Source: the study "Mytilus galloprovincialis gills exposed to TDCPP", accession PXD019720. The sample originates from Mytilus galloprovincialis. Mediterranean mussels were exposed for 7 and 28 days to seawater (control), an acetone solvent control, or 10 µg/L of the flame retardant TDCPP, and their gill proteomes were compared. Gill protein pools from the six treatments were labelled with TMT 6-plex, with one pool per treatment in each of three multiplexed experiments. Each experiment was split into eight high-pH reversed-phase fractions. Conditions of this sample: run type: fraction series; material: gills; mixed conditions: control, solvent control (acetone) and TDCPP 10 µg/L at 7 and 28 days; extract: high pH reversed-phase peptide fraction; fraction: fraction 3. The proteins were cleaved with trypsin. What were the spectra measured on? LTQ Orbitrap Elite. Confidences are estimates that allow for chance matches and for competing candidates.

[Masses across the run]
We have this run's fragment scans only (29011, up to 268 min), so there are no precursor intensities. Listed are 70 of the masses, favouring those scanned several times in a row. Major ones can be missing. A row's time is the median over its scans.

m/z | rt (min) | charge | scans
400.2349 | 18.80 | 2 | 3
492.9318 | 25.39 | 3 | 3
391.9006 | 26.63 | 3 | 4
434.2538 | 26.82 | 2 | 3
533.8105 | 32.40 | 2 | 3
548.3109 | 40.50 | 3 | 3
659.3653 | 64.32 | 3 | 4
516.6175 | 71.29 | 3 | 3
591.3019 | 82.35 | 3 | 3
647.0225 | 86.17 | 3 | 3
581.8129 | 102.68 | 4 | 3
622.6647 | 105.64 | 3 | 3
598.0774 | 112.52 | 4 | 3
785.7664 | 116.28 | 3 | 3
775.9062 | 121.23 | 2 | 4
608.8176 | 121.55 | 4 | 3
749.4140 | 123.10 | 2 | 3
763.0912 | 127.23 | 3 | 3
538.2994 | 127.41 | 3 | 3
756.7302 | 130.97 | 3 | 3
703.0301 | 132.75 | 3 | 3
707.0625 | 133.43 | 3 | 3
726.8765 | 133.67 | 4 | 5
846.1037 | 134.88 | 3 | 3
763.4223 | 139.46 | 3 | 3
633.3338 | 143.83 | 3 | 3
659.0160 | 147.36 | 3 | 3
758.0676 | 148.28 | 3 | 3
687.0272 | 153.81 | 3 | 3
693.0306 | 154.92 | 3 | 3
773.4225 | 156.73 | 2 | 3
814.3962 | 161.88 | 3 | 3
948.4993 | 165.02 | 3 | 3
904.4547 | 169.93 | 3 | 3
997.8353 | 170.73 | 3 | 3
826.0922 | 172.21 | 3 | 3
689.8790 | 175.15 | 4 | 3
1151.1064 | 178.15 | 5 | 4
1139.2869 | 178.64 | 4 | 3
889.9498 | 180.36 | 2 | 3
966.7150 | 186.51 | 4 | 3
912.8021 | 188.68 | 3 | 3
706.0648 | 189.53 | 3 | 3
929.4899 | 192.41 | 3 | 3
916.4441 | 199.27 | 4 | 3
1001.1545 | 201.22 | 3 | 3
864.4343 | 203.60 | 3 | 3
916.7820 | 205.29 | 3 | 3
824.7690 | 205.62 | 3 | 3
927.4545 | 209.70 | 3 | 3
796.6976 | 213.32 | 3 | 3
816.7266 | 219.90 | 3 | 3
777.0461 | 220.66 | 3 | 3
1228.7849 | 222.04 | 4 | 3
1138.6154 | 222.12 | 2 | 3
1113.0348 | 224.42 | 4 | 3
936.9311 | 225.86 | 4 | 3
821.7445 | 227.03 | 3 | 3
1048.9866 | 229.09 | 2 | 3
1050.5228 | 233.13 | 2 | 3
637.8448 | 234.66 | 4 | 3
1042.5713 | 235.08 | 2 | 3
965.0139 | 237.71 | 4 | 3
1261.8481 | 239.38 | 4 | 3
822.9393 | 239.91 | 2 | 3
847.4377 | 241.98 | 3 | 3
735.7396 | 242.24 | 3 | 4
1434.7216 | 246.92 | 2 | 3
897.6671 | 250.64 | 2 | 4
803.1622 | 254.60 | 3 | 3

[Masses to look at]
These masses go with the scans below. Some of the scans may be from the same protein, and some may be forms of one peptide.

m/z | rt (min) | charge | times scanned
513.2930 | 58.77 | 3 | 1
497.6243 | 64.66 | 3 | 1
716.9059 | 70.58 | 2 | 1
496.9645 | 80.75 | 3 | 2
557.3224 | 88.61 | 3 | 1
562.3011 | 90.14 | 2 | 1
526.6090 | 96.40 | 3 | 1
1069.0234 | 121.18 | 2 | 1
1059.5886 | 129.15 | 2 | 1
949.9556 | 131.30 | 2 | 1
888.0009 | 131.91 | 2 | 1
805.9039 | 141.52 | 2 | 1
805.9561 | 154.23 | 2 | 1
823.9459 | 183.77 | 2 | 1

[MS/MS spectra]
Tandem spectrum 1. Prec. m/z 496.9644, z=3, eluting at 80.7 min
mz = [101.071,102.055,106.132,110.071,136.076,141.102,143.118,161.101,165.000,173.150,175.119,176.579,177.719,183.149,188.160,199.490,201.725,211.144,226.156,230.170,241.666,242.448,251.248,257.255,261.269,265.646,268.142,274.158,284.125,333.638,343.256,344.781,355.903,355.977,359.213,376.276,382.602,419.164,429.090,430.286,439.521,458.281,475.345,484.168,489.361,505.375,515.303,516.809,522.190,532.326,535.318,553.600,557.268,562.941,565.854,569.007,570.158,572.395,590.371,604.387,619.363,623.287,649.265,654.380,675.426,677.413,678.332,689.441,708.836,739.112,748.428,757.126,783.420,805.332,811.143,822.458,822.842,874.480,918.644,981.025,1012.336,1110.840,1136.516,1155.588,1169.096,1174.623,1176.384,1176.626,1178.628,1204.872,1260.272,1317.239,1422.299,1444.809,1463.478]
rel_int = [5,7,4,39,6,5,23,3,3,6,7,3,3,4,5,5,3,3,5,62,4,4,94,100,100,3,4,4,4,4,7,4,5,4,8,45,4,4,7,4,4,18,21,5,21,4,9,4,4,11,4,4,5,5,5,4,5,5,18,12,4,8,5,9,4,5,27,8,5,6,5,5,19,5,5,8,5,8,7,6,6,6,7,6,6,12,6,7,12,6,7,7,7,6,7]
Putative peptide: (+229.16)-IDGREVDVK(+229.16) - highly likely
Protein: RRM domain-containing protein (MGAL_10B088761, A0A8B6H7K9)
Explained peaks:
102.055 immonium E
230.170 whole tag
343.256 b1
376.276 y1
430.286 a2
458.281 b2
475.345 y2
515.303 b3
590.371 y3
654.380 b4-NH3
689.441 y4
783.420 b5-NH3

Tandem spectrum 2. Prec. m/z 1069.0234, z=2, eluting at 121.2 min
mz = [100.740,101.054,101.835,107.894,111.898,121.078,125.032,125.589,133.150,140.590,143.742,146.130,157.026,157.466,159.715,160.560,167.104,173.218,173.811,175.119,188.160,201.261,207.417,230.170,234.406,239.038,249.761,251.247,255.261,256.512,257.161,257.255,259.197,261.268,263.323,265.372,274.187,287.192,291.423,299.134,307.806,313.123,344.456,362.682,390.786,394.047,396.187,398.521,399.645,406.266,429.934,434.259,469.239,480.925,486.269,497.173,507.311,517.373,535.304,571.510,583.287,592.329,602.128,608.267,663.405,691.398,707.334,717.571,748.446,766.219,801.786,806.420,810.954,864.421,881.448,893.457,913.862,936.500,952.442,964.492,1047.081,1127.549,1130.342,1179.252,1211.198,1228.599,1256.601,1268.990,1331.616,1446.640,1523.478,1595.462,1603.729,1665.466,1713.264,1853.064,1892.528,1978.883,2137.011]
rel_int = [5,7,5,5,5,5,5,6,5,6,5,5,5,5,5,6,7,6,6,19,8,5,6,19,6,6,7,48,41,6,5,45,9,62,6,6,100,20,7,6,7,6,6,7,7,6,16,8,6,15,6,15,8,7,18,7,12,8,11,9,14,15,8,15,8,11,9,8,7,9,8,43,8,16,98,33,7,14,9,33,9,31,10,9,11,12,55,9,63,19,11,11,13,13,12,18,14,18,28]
Putative peptide: (+229.16)-GFTGVDSAYEPPSNPDVR - almost certain
Protein: 3'-phosphoadenosine 5'-phosphosulfate synthase (MGAL_10B045883, A0A8B6E9E5)
Explained peaks:
175.119 y1
230.170 whole tag
257.161 y2-NH3
259.197 a1
274.187 y2
287.192 b1
299.134 int. PSN
396.187 int. PPSN
406.266 a2
434.259 b2
469.239 y4-NH3
486.269 y4
507.311 a3
535.304 b3
583.287 y5-NH3
592.329 b4
608.267 int. PPSNPD
663.405 a5
691.398 b5
806.420 b6
864.421 y8-NH3
881.448 y8
893.457 b7
936.500 a8
964.492 b8
1127.549 b9
1228.599 a10
1256.601 b10
1331.616 y12
1446.640 y13

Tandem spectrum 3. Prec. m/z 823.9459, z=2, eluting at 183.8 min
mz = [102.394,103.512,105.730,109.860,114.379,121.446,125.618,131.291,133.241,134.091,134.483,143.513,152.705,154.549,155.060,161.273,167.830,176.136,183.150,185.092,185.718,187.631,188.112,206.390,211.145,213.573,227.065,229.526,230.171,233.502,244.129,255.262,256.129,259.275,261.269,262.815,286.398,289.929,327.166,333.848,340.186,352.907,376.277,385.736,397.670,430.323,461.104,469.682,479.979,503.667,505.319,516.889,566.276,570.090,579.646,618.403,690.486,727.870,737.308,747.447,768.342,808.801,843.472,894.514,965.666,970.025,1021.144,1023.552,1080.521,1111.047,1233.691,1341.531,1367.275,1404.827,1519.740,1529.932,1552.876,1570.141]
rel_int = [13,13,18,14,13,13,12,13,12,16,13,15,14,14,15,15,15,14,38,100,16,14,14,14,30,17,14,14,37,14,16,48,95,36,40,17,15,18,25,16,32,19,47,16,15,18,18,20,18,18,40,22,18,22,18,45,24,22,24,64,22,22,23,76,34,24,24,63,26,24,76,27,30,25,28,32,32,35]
Putative peptide: (+42.01)-AAAASPIEFELEK(+229.16) - almost certain
Protein: non-specific serine/threonine protein kinase (MGAL_10B009719, A0A8B6DTD9)
Explained peaks:
185.092 b2
230.171 whole tag
256.129 b3
327.166 b4
340.186 int. PIE
376.277 y1
505.319 y2
618.403 y3
747.447 y4
894.514 y5
1023.552 y6
1233.691 y8

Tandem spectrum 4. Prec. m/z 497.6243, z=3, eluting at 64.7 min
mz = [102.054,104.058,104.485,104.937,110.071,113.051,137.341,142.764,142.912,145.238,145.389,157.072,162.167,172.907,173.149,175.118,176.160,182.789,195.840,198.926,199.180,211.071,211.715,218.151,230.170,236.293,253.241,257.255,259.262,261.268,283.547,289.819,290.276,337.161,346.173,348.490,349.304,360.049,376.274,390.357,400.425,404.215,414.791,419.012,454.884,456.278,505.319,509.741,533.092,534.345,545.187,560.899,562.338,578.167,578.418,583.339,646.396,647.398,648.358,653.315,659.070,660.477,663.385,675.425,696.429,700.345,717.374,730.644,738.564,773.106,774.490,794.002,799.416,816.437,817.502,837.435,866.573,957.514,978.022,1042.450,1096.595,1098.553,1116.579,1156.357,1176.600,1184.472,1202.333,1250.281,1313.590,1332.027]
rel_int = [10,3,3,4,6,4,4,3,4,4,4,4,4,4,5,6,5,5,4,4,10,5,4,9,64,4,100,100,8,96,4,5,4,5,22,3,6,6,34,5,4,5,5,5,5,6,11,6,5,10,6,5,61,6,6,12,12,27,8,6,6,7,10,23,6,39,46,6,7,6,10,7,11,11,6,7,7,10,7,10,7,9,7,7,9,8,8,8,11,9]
Putative peptide: (+229.16)-RSEDVLGEK(+229.16) - almost certain
Protein: MICOS complex subunit MIC10 (MGAL_10B090154, A0A8B6F700)
Explained peaks:
102.054 immonium E
230.170 whole tag
376.274 y1
456.278 b2-NH3
505.319 y2
562.338 y3
675.425 y4
700.345 b4-NH3
717.374 b4
774.490 y5
799.416 b5-NH3
816.437 b5
1098.553 b8-NH3

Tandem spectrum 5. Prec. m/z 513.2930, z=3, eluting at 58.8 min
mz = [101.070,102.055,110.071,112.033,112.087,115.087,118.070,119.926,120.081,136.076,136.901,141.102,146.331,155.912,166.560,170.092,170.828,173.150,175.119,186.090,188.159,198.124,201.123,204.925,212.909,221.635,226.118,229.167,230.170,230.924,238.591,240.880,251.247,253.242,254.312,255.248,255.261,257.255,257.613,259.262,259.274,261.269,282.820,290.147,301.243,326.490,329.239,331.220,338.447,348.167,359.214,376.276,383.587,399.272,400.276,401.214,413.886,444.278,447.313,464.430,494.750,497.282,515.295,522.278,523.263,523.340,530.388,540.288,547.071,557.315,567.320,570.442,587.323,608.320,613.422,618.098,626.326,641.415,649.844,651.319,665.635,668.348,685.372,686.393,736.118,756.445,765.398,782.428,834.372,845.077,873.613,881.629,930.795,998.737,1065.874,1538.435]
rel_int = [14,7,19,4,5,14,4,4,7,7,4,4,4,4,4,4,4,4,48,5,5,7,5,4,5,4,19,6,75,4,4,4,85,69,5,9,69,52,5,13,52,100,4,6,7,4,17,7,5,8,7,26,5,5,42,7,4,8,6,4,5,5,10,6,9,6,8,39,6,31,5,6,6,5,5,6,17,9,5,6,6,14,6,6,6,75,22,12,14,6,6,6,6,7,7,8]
Putative peptide: (+229.16)-VALQDPQPERR - almost certain
Protein: Serrate RNA effector molecule homolog (MGAL_10B021945, A0A8B6DIC8)
Explained peaks:
101.070 immonium Q
102.055 immonium E
112.087 immonium R-NH3
175.119 y1
230.170 whole tag
301.243 a1
329.239 b1
331.220 y2
400.276 b2
540.288 y4-NH3
557.315 y4
613.422 a4
641.415 b4
668.348 y5-NH3
685.372 y5
756.445 b5
765.398 y6-NH3
782.428 y6

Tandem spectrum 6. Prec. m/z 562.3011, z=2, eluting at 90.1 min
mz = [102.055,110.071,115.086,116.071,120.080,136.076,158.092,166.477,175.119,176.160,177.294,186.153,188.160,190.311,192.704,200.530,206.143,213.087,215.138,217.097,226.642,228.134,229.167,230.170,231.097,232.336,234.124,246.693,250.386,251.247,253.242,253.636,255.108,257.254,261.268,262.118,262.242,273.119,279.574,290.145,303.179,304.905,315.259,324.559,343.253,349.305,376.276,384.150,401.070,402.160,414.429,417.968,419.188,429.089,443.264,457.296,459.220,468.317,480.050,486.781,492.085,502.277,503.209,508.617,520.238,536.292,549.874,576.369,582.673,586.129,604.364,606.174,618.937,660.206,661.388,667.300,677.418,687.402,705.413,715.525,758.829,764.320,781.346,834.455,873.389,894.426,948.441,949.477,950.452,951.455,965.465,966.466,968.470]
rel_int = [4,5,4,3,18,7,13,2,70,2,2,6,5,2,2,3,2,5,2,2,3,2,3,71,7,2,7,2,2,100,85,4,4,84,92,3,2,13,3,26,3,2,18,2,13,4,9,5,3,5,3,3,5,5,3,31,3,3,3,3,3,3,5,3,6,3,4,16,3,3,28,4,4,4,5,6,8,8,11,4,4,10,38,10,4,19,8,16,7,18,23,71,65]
Putative peptide: (+229.16)-INFTEDR - almost certain
Protein: Glucose-6-phosphate isomerase (MGAL_10B071331, A0A8B6H328)
Explained peaks:
102.055 immonium E
120.080 immonium F
158.092 y1-NH3
175.119 y1
230.170 whole tag
273.119 y2-NH3
290.145 y2
315.259 a1
343.253 b1
402.160 y3-NH3
419.188 y3
457.296 b2
503.209 y4-NH3
520.238 y4
576.369 a3
604.364 b3
667.300 y5
677.418 a4
687.402 b4-H2O
705.413 b4
764.320 y6-NH3
781.346 y6
834.455 b5
949.477 b6

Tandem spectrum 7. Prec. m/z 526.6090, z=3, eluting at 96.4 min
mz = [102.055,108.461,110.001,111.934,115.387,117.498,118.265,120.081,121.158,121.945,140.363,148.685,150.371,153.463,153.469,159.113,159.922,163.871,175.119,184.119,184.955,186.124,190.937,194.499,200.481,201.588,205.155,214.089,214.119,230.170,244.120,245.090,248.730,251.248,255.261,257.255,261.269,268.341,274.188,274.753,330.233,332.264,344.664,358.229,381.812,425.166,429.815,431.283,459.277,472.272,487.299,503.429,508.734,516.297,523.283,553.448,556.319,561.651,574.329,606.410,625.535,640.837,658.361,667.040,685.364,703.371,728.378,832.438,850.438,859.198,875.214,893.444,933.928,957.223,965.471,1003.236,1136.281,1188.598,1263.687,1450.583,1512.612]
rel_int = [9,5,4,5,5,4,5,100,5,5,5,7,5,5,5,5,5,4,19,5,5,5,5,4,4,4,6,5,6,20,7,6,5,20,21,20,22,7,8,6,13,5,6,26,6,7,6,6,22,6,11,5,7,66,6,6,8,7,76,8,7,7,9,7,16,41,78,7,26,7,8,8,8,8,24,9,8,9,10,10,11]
Putative peptide: (+229.16)-QTGPDFESVNVR - almost certain
Protein: Uncharacterized protein (MGAL_10B036217, A0A8B6EYQ6)
Explained peaks:
102.055 immonium E
120.081 immonium F
175.119 y1
186.124 int. VN-CO
214.119 int. VN
230.170 whole tag
274.188 y2
330.233 a1
358.229 b1
431.283 a2
459.277 b2
487.299 y4
516.297 b3
556.319 y5-H2O
574.329 y5
685.364 y6-H2O
703.371 y6
728.378 b5
832.438 y7-H2O
850.438 y7
965.471 y8

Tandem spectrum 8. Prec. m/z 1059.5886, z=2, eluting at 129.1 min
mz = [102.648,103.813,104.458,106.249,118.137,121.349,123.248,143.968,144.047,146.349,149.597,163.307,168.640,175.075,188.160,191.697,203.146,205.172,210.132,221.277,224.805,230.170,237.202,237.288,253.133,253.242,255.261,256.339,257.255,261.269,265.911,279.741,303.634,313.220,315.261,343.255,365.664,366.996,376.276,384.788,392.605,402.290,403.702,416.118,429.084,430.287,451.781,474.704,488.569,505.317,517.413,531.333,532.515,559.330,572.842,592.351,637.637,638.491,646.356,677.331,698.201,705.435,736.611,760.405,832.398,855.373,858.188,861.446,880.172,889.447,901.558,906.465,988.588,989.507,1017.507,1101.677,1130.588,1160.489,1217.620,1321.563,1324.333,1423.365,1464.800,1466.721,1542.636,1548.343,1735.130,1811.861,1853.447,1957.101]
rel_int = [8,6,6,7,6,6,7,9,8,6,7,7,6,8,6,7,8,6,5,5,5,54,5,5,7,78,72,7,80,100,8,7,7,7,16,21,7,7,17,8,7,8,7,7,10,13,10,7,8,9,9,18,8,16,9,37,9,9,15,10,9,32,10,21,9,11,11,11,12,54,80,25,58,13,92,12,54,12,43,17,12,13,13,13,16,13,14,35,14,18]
Putative peptide: (+229.16)-LSESNEQISPVLSEK(+229.16) - almost certain
Protein: Transaldolase (MGAL_10B014335, A0A8B6FQW6)
Explained peaks:
230.170 whole tag
315.261 a1
343.255 b1
376.276 y1
402.290 a2
430.287 b2
505.317 y2
531.333 a3
559.330 b3
592.351 y3
646.356 b4
705.435 y4
760.405 b5
889.447 b6
901.558 y6
988.588 y7
989.507 a7
1017.507 b7
1101.677 y8
1130.588 b8
1217.620 b9

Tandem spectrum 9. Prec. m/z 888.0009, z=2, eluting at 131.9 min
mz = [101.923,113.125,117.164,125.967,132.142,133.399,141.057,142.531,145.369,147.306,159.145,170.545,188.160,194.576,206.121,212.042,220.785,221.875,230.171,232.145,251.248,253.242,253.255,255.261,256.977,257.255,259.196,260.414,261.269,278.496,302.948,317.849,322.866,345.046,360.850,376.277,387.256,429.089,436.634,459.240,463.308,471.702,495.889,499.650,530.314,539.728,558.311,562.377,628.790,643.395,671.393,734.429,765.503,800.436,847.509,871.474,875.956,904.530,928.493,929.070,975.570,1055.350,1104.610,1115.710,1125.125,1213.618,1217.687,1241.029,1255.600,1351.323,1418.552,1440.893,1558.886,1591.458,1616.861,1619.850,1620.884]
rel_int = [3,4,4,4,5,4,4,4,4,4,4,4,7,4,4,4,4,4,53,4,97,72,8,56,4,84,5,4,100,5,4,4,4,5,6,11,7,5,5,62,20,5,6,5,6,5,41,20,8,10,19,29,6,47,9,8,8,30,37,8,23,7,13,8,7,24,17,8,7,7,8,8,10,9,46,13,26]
Putative peptide: (+229.16)-GGDVIEAGIGDVSK(+229.16) - almost certain
Protein: Oxaloacetate tautomerase FAHD1, mitochondrial (MGAL_10B071490, A0A8B6D5D2)
Explained peaks:
230.171 whole tag
259.196 a1
376.277 y1
459.240 b3
463.308 y2
530.314 a4
558.311 b4
562.377 y3
643.395 a5
671.393 b5
734.429 y5
800.436 b6
847.509 y6
871.474 b7
904.530 y7
928.493 b8
975.570 y8
1104.610 y9
1213.618 b11
1217.687 y10

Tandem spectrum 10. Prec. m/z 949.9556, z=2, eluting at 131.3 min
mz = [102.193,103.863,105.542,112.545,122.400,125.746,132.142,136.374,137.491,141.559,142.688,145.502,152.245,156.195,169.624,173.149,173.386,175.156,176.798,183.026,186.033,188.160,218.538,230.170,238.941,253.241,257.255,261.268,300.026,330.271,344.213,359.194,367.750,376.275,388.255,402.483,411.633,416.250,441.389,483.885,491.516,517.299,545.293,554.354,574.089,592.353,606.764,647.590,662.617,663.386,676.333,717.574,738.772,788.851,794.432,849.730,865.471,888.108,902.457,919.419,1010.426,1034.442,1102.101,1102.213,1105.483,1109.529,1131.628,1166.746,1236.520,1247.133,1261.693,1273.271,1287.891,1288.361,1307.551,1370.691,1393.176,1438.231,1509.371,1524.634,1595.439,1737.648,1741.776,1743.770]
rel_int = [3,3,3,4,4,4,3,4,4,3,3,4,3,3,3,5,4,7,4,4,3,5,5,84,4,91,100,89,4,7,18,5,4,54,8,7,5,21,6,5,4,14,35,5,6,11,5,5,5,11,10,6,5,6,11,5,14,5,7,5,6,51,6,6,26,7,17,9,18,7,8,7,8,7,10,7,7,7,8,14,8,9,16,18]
Putative peptide: (+229.16)-WEMNEDAMATDK(+229.16) - almost certain
Protein: Transaldolase (MGAL_10B014335, A0A8B6FQW6)
Explained peaks:
230.170 whole tag
376.275 y1
388.255 a1
416.250 b1
517.299 a2
545.293 b2
592.353 y3
663.386 y4
676.333 b3
794.432 y5
865.471 y6
919.419 b5
1034.442 b6
1105.483 b7
1109.529 y8
1236.520 b8
1307.551 b9

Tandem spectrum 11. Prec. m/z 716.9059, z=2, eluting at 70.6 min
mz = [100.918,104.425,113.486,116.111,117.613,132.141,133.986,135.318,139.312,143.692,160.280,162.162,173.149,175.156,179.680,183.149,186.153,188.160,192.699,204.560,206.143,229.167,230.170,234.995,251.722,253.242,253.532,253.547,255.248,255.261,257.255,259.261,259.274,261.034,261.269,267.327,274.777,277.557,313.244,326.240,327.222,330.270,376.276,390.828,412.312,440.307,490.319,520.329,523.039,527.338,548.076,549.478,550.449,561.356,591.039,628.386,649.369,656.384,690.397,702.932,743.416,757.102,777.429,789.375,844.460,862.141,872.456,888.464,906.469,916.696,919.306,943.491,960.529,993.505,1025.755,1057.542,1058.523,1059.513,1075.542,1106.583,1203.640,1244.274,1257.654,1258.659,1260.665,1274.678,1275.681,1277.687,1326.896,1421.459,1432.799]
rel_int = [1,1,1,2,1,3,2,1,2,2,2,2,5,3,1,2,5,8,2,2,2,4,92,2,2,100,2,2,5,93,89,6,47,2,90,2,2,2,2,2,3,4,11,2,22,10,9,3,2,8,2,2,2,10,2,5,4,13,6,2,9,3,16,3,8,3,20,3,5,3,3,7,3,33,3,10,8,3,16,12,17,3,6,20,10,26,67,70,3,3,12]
Putative peptide: (+229.16)-PISESEANK(+229.16) - almost certain
Protein: Sulfhydryl light chain (MGAL_10B003648, A0A8B6FBT9)
Explained peaks:
230.170 whole tag
327.222 b1
376.276 y1
412.312 a2
440.307 b2
490.319 y2
527.338 b3
561.356 y3
628.386 a4
656.384 b4
690.397 y4
743.416 b5
777.429 y5
844.460 a6
872.456 b6
888.464 y6-H2O
906.469 y6
943.491 b7
993.505 y7
1057.542 b8
1106.583 y8
1432.799 p

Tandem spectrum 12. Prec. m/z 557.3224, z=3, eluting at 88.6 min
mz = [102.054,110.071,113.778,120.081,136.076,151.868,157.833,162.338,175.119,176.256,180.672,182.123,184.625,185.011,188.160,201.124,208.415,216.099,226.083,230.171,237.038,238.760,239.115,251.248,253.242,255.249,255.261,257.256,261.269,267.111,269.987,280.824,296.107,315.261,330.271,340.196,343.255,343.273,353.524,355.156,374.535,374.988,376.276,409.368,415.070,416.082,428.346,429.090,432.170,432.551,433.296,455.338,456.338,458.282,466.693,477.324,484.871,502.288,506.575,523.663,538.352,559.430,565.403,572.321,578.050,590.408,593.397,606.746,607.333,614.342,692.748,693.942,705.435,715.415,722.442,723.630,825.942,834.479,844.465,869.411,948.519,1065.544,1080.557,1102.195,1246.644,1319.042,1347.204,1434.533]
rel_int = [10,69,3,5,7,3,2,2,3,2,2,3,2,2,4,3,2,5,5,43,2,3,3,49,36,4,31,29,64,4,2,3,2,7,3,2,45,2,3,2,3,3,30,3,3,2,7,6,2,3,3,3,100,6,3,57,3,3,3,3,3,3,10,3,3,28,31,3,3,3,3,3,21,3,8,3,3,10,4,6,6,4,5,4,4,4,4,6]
Putative peptide: (+229.16)-LLHENEDITK(+229.16) - almost certain
Protein: Uncharacterized protein (MGAL_10B024794, A0A8B6G2B4)
Explained peaks:
102.054 immonium E
110.071 immonium H
230.171 whole tag
239.115 int. HE-CO
267.111 int. HE
315.261 a1
343.255 b1
376.276 y1
428.346 a2
456.338 b2
477.324 y2
565.403 a3
590.408 y3
593.397 b3
705.435 y4
722.442 b4
834.479 y5
948.519 y6
1080.557 b7

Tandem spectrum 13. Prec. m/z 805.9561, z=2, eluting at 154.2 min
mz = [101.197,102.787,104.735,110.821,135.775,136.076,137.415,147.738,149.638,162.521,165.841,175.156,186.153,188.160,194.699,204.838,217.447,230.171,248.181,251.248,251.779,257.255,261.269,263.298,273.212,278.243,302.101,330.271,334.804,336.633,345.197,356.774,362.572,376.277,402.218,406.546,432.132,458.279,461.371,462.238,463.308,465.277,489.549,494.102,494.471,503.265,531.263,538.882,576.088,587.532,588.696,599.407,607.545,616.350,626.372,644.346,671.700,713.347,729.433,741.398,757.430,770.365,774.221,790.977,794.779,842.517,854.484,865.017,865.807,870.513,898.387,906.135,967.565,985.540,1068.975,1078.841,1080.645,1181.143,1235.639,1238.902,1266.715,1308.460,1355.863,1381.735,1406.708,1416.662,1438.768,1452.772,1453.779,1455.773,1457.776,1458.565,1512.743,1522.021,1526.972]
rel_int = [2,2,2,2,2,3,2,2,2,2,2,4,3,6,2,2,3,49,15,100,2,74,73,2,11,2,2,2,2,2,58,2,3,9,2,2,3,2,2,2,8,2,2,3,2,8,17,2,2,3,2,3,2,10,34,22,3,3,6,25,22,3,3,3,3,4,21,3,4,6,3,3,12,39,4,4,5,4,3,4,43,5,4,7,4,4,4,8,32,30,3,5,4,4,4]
Putative peptide: (+229.16)-N(+0.98)GELLLDYSK(+229.16) - almost certain
Protein: Glucose-6-phosphate isomerase (MGAL_10B071331, A0A8B6H328)
Explained peaks:
136.076 immonium Y
230.171 whole tag
345.197 b1
376.277 y1
402.218 b2
463.308 y2
503.265 a3
531.263 b3
616.350 a4
626.372 y3
644.346 b4
729.433 a5
741.398 y4
757.430 b5
842.517 a6
854.484 y5
870.513 b6
967.565 y6
985.540 b7
1080.645 y7
1235.639 b9
1266.715 y9

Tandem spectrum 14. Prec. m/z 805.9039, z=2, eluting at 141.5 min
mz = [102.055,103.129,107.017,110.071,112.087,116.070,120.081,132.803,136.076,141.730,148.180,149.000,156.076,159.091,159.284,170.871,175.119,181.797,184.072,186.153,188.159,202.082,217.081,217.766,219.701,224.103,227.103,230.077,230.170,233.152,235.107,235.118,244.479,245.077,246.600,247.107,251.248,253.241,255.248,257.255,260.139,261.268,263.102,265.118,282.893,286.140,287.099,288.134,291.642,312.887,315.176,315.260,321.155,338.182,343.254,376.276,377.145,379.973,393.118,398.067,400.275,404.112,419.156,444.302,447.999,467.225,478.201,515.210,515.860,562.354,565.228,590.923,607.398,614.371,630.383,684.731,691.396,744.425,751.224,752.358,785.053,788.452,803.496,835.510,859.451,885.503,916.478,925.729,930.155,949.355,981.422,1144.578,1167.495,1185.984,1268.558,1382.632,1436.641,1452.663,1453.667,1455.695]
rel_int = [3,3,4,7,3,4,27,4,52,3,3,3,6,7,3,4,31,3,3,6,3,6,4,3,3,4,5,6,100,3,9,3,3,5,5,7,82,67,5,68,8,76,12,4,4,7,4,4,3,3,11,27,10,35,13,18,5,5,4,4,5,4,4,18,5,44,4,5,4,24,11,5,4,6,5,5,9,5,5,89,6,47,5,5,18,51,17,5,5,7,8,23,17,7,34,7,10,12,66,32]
Putative peptide: (+229.16)-ITWNDGLDEYR - almost certain
Protein: 3'-phosphoadenosine 5'-phosphosulfate synthase (MGAL_10B045883, A0A8B6E9E5)
Explained peaks:
102.055 immonium E
112.087 immonium R-NH3
136.076 immonium Y
159.091 immonium W
175.119 y1
230.170 whole tag
286.140 int. DGL
287.099 int. NDG
315.260 a1
321.155 y2-NH3
338.182 y2
343.254 b1
444.302 b2
467.225 y3
565.228 y4-NH3
630.383 b3
744.425 b4
752.358 y6
859.451 b5
916.478 b6
981.422 y8
1144.578 b8
1167.495 y9
1268.558 y10

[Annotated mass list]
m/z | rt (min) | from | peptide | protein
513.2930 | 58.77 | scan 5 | (+229.16)-VALQDPQPERR | Serrate RNA effector molecule homolog (A0A8B6DIC8)
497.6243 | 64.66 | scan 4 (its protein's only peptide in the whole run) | (+229.16)-RSEDVLGEK(+229.16) | MICOS complex subunit MIC10 (A0A8B6F700) (rests on one peptide)
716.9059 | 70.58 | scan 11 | (+229.16)-PISESEANK(+229.16) | Sulfhydryl light chain (A0A8B6FBT9)
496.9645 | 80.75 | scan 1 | (+229.16)-IDGREVDVK(+229.16) | RRM domain-containing protein (A0A8B6H7K9)
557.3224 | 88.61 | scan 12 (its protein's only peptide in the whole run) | (+229.16)-LLHENEDITK(+229.16) | Uncharacterized protein (A0A8B6G2B4) (rests on one peptide)
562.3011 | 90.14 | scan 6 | (+229.16)-INFTEDR | Glucose-6-phosphate isomerase (A0A8B6H328)
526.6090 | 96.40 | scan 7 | (+229.16)-QTGPDFESVNVR | Uncharacterized protein (A0A8B6EYQ6)
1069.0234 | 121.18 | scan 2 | (+229.16)-GFTGVDSAYEPPSNPDVR | 3'-phosphoadenosine 5'-phosphosulfate synthase (A0A8B6E9E5)
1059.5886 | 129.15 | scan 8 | (+229.16)-LSESNEQISPVLSEK(+229.16) | Transaldolase (A0A8B6FQW6)
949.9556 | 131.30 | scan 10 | (+229.16)-WEMNEDAMATDK(+229.16) | Transaldolase (A0A8B6FQW6)
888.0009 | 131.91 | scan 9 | (+229.16)-GGDVIEAGIGDVSK(+229.16) | Oxaloacetate tautomerase FAHD1, mitochondrial (A0A8B6D5D2)
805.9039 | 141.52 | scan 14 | (+229.16)-ITWNDGLDEYR | 3'-phosphoadenosine 5'-phosphosulfate synthase (A0A8B6E9E5)
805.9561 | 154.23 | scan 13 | (+229.16)-N(+0.98)GELLLDYSK(+229.16) | Glucose-6-phosphate isomerase (A0A8B6H328)
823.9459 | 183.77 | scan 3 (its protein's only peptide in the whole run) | (+42.01)-AAAASPIEFELEK(+229.16) | non-specific serine/threonine protein kinase (A0A8B6DTD9) (rests on one peptide)

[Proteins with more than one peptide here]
- Scans 2 and 14: 2 peptides of 3'-phosphoadenosine 5'-phosphosulfate synthase (MGAL_10B045883, A0A8B6E9E5). These scans cover residues 173-190 and 376-386 of its 612 residues.
- Scans 6 and 13: 2 peptides of Glucose-6-phosphate isomerase (MGAL_10B071331, A0A8B6H328). These scans cover residues 53-62 and 95-101 of its 561 residues.
- Scans 8 and 10: 2 peptides of Transaldolase (MGAL_10B014335, A0A8B6FQW6). These scans cover residues 262-276 and 295-306 of its 330 residues.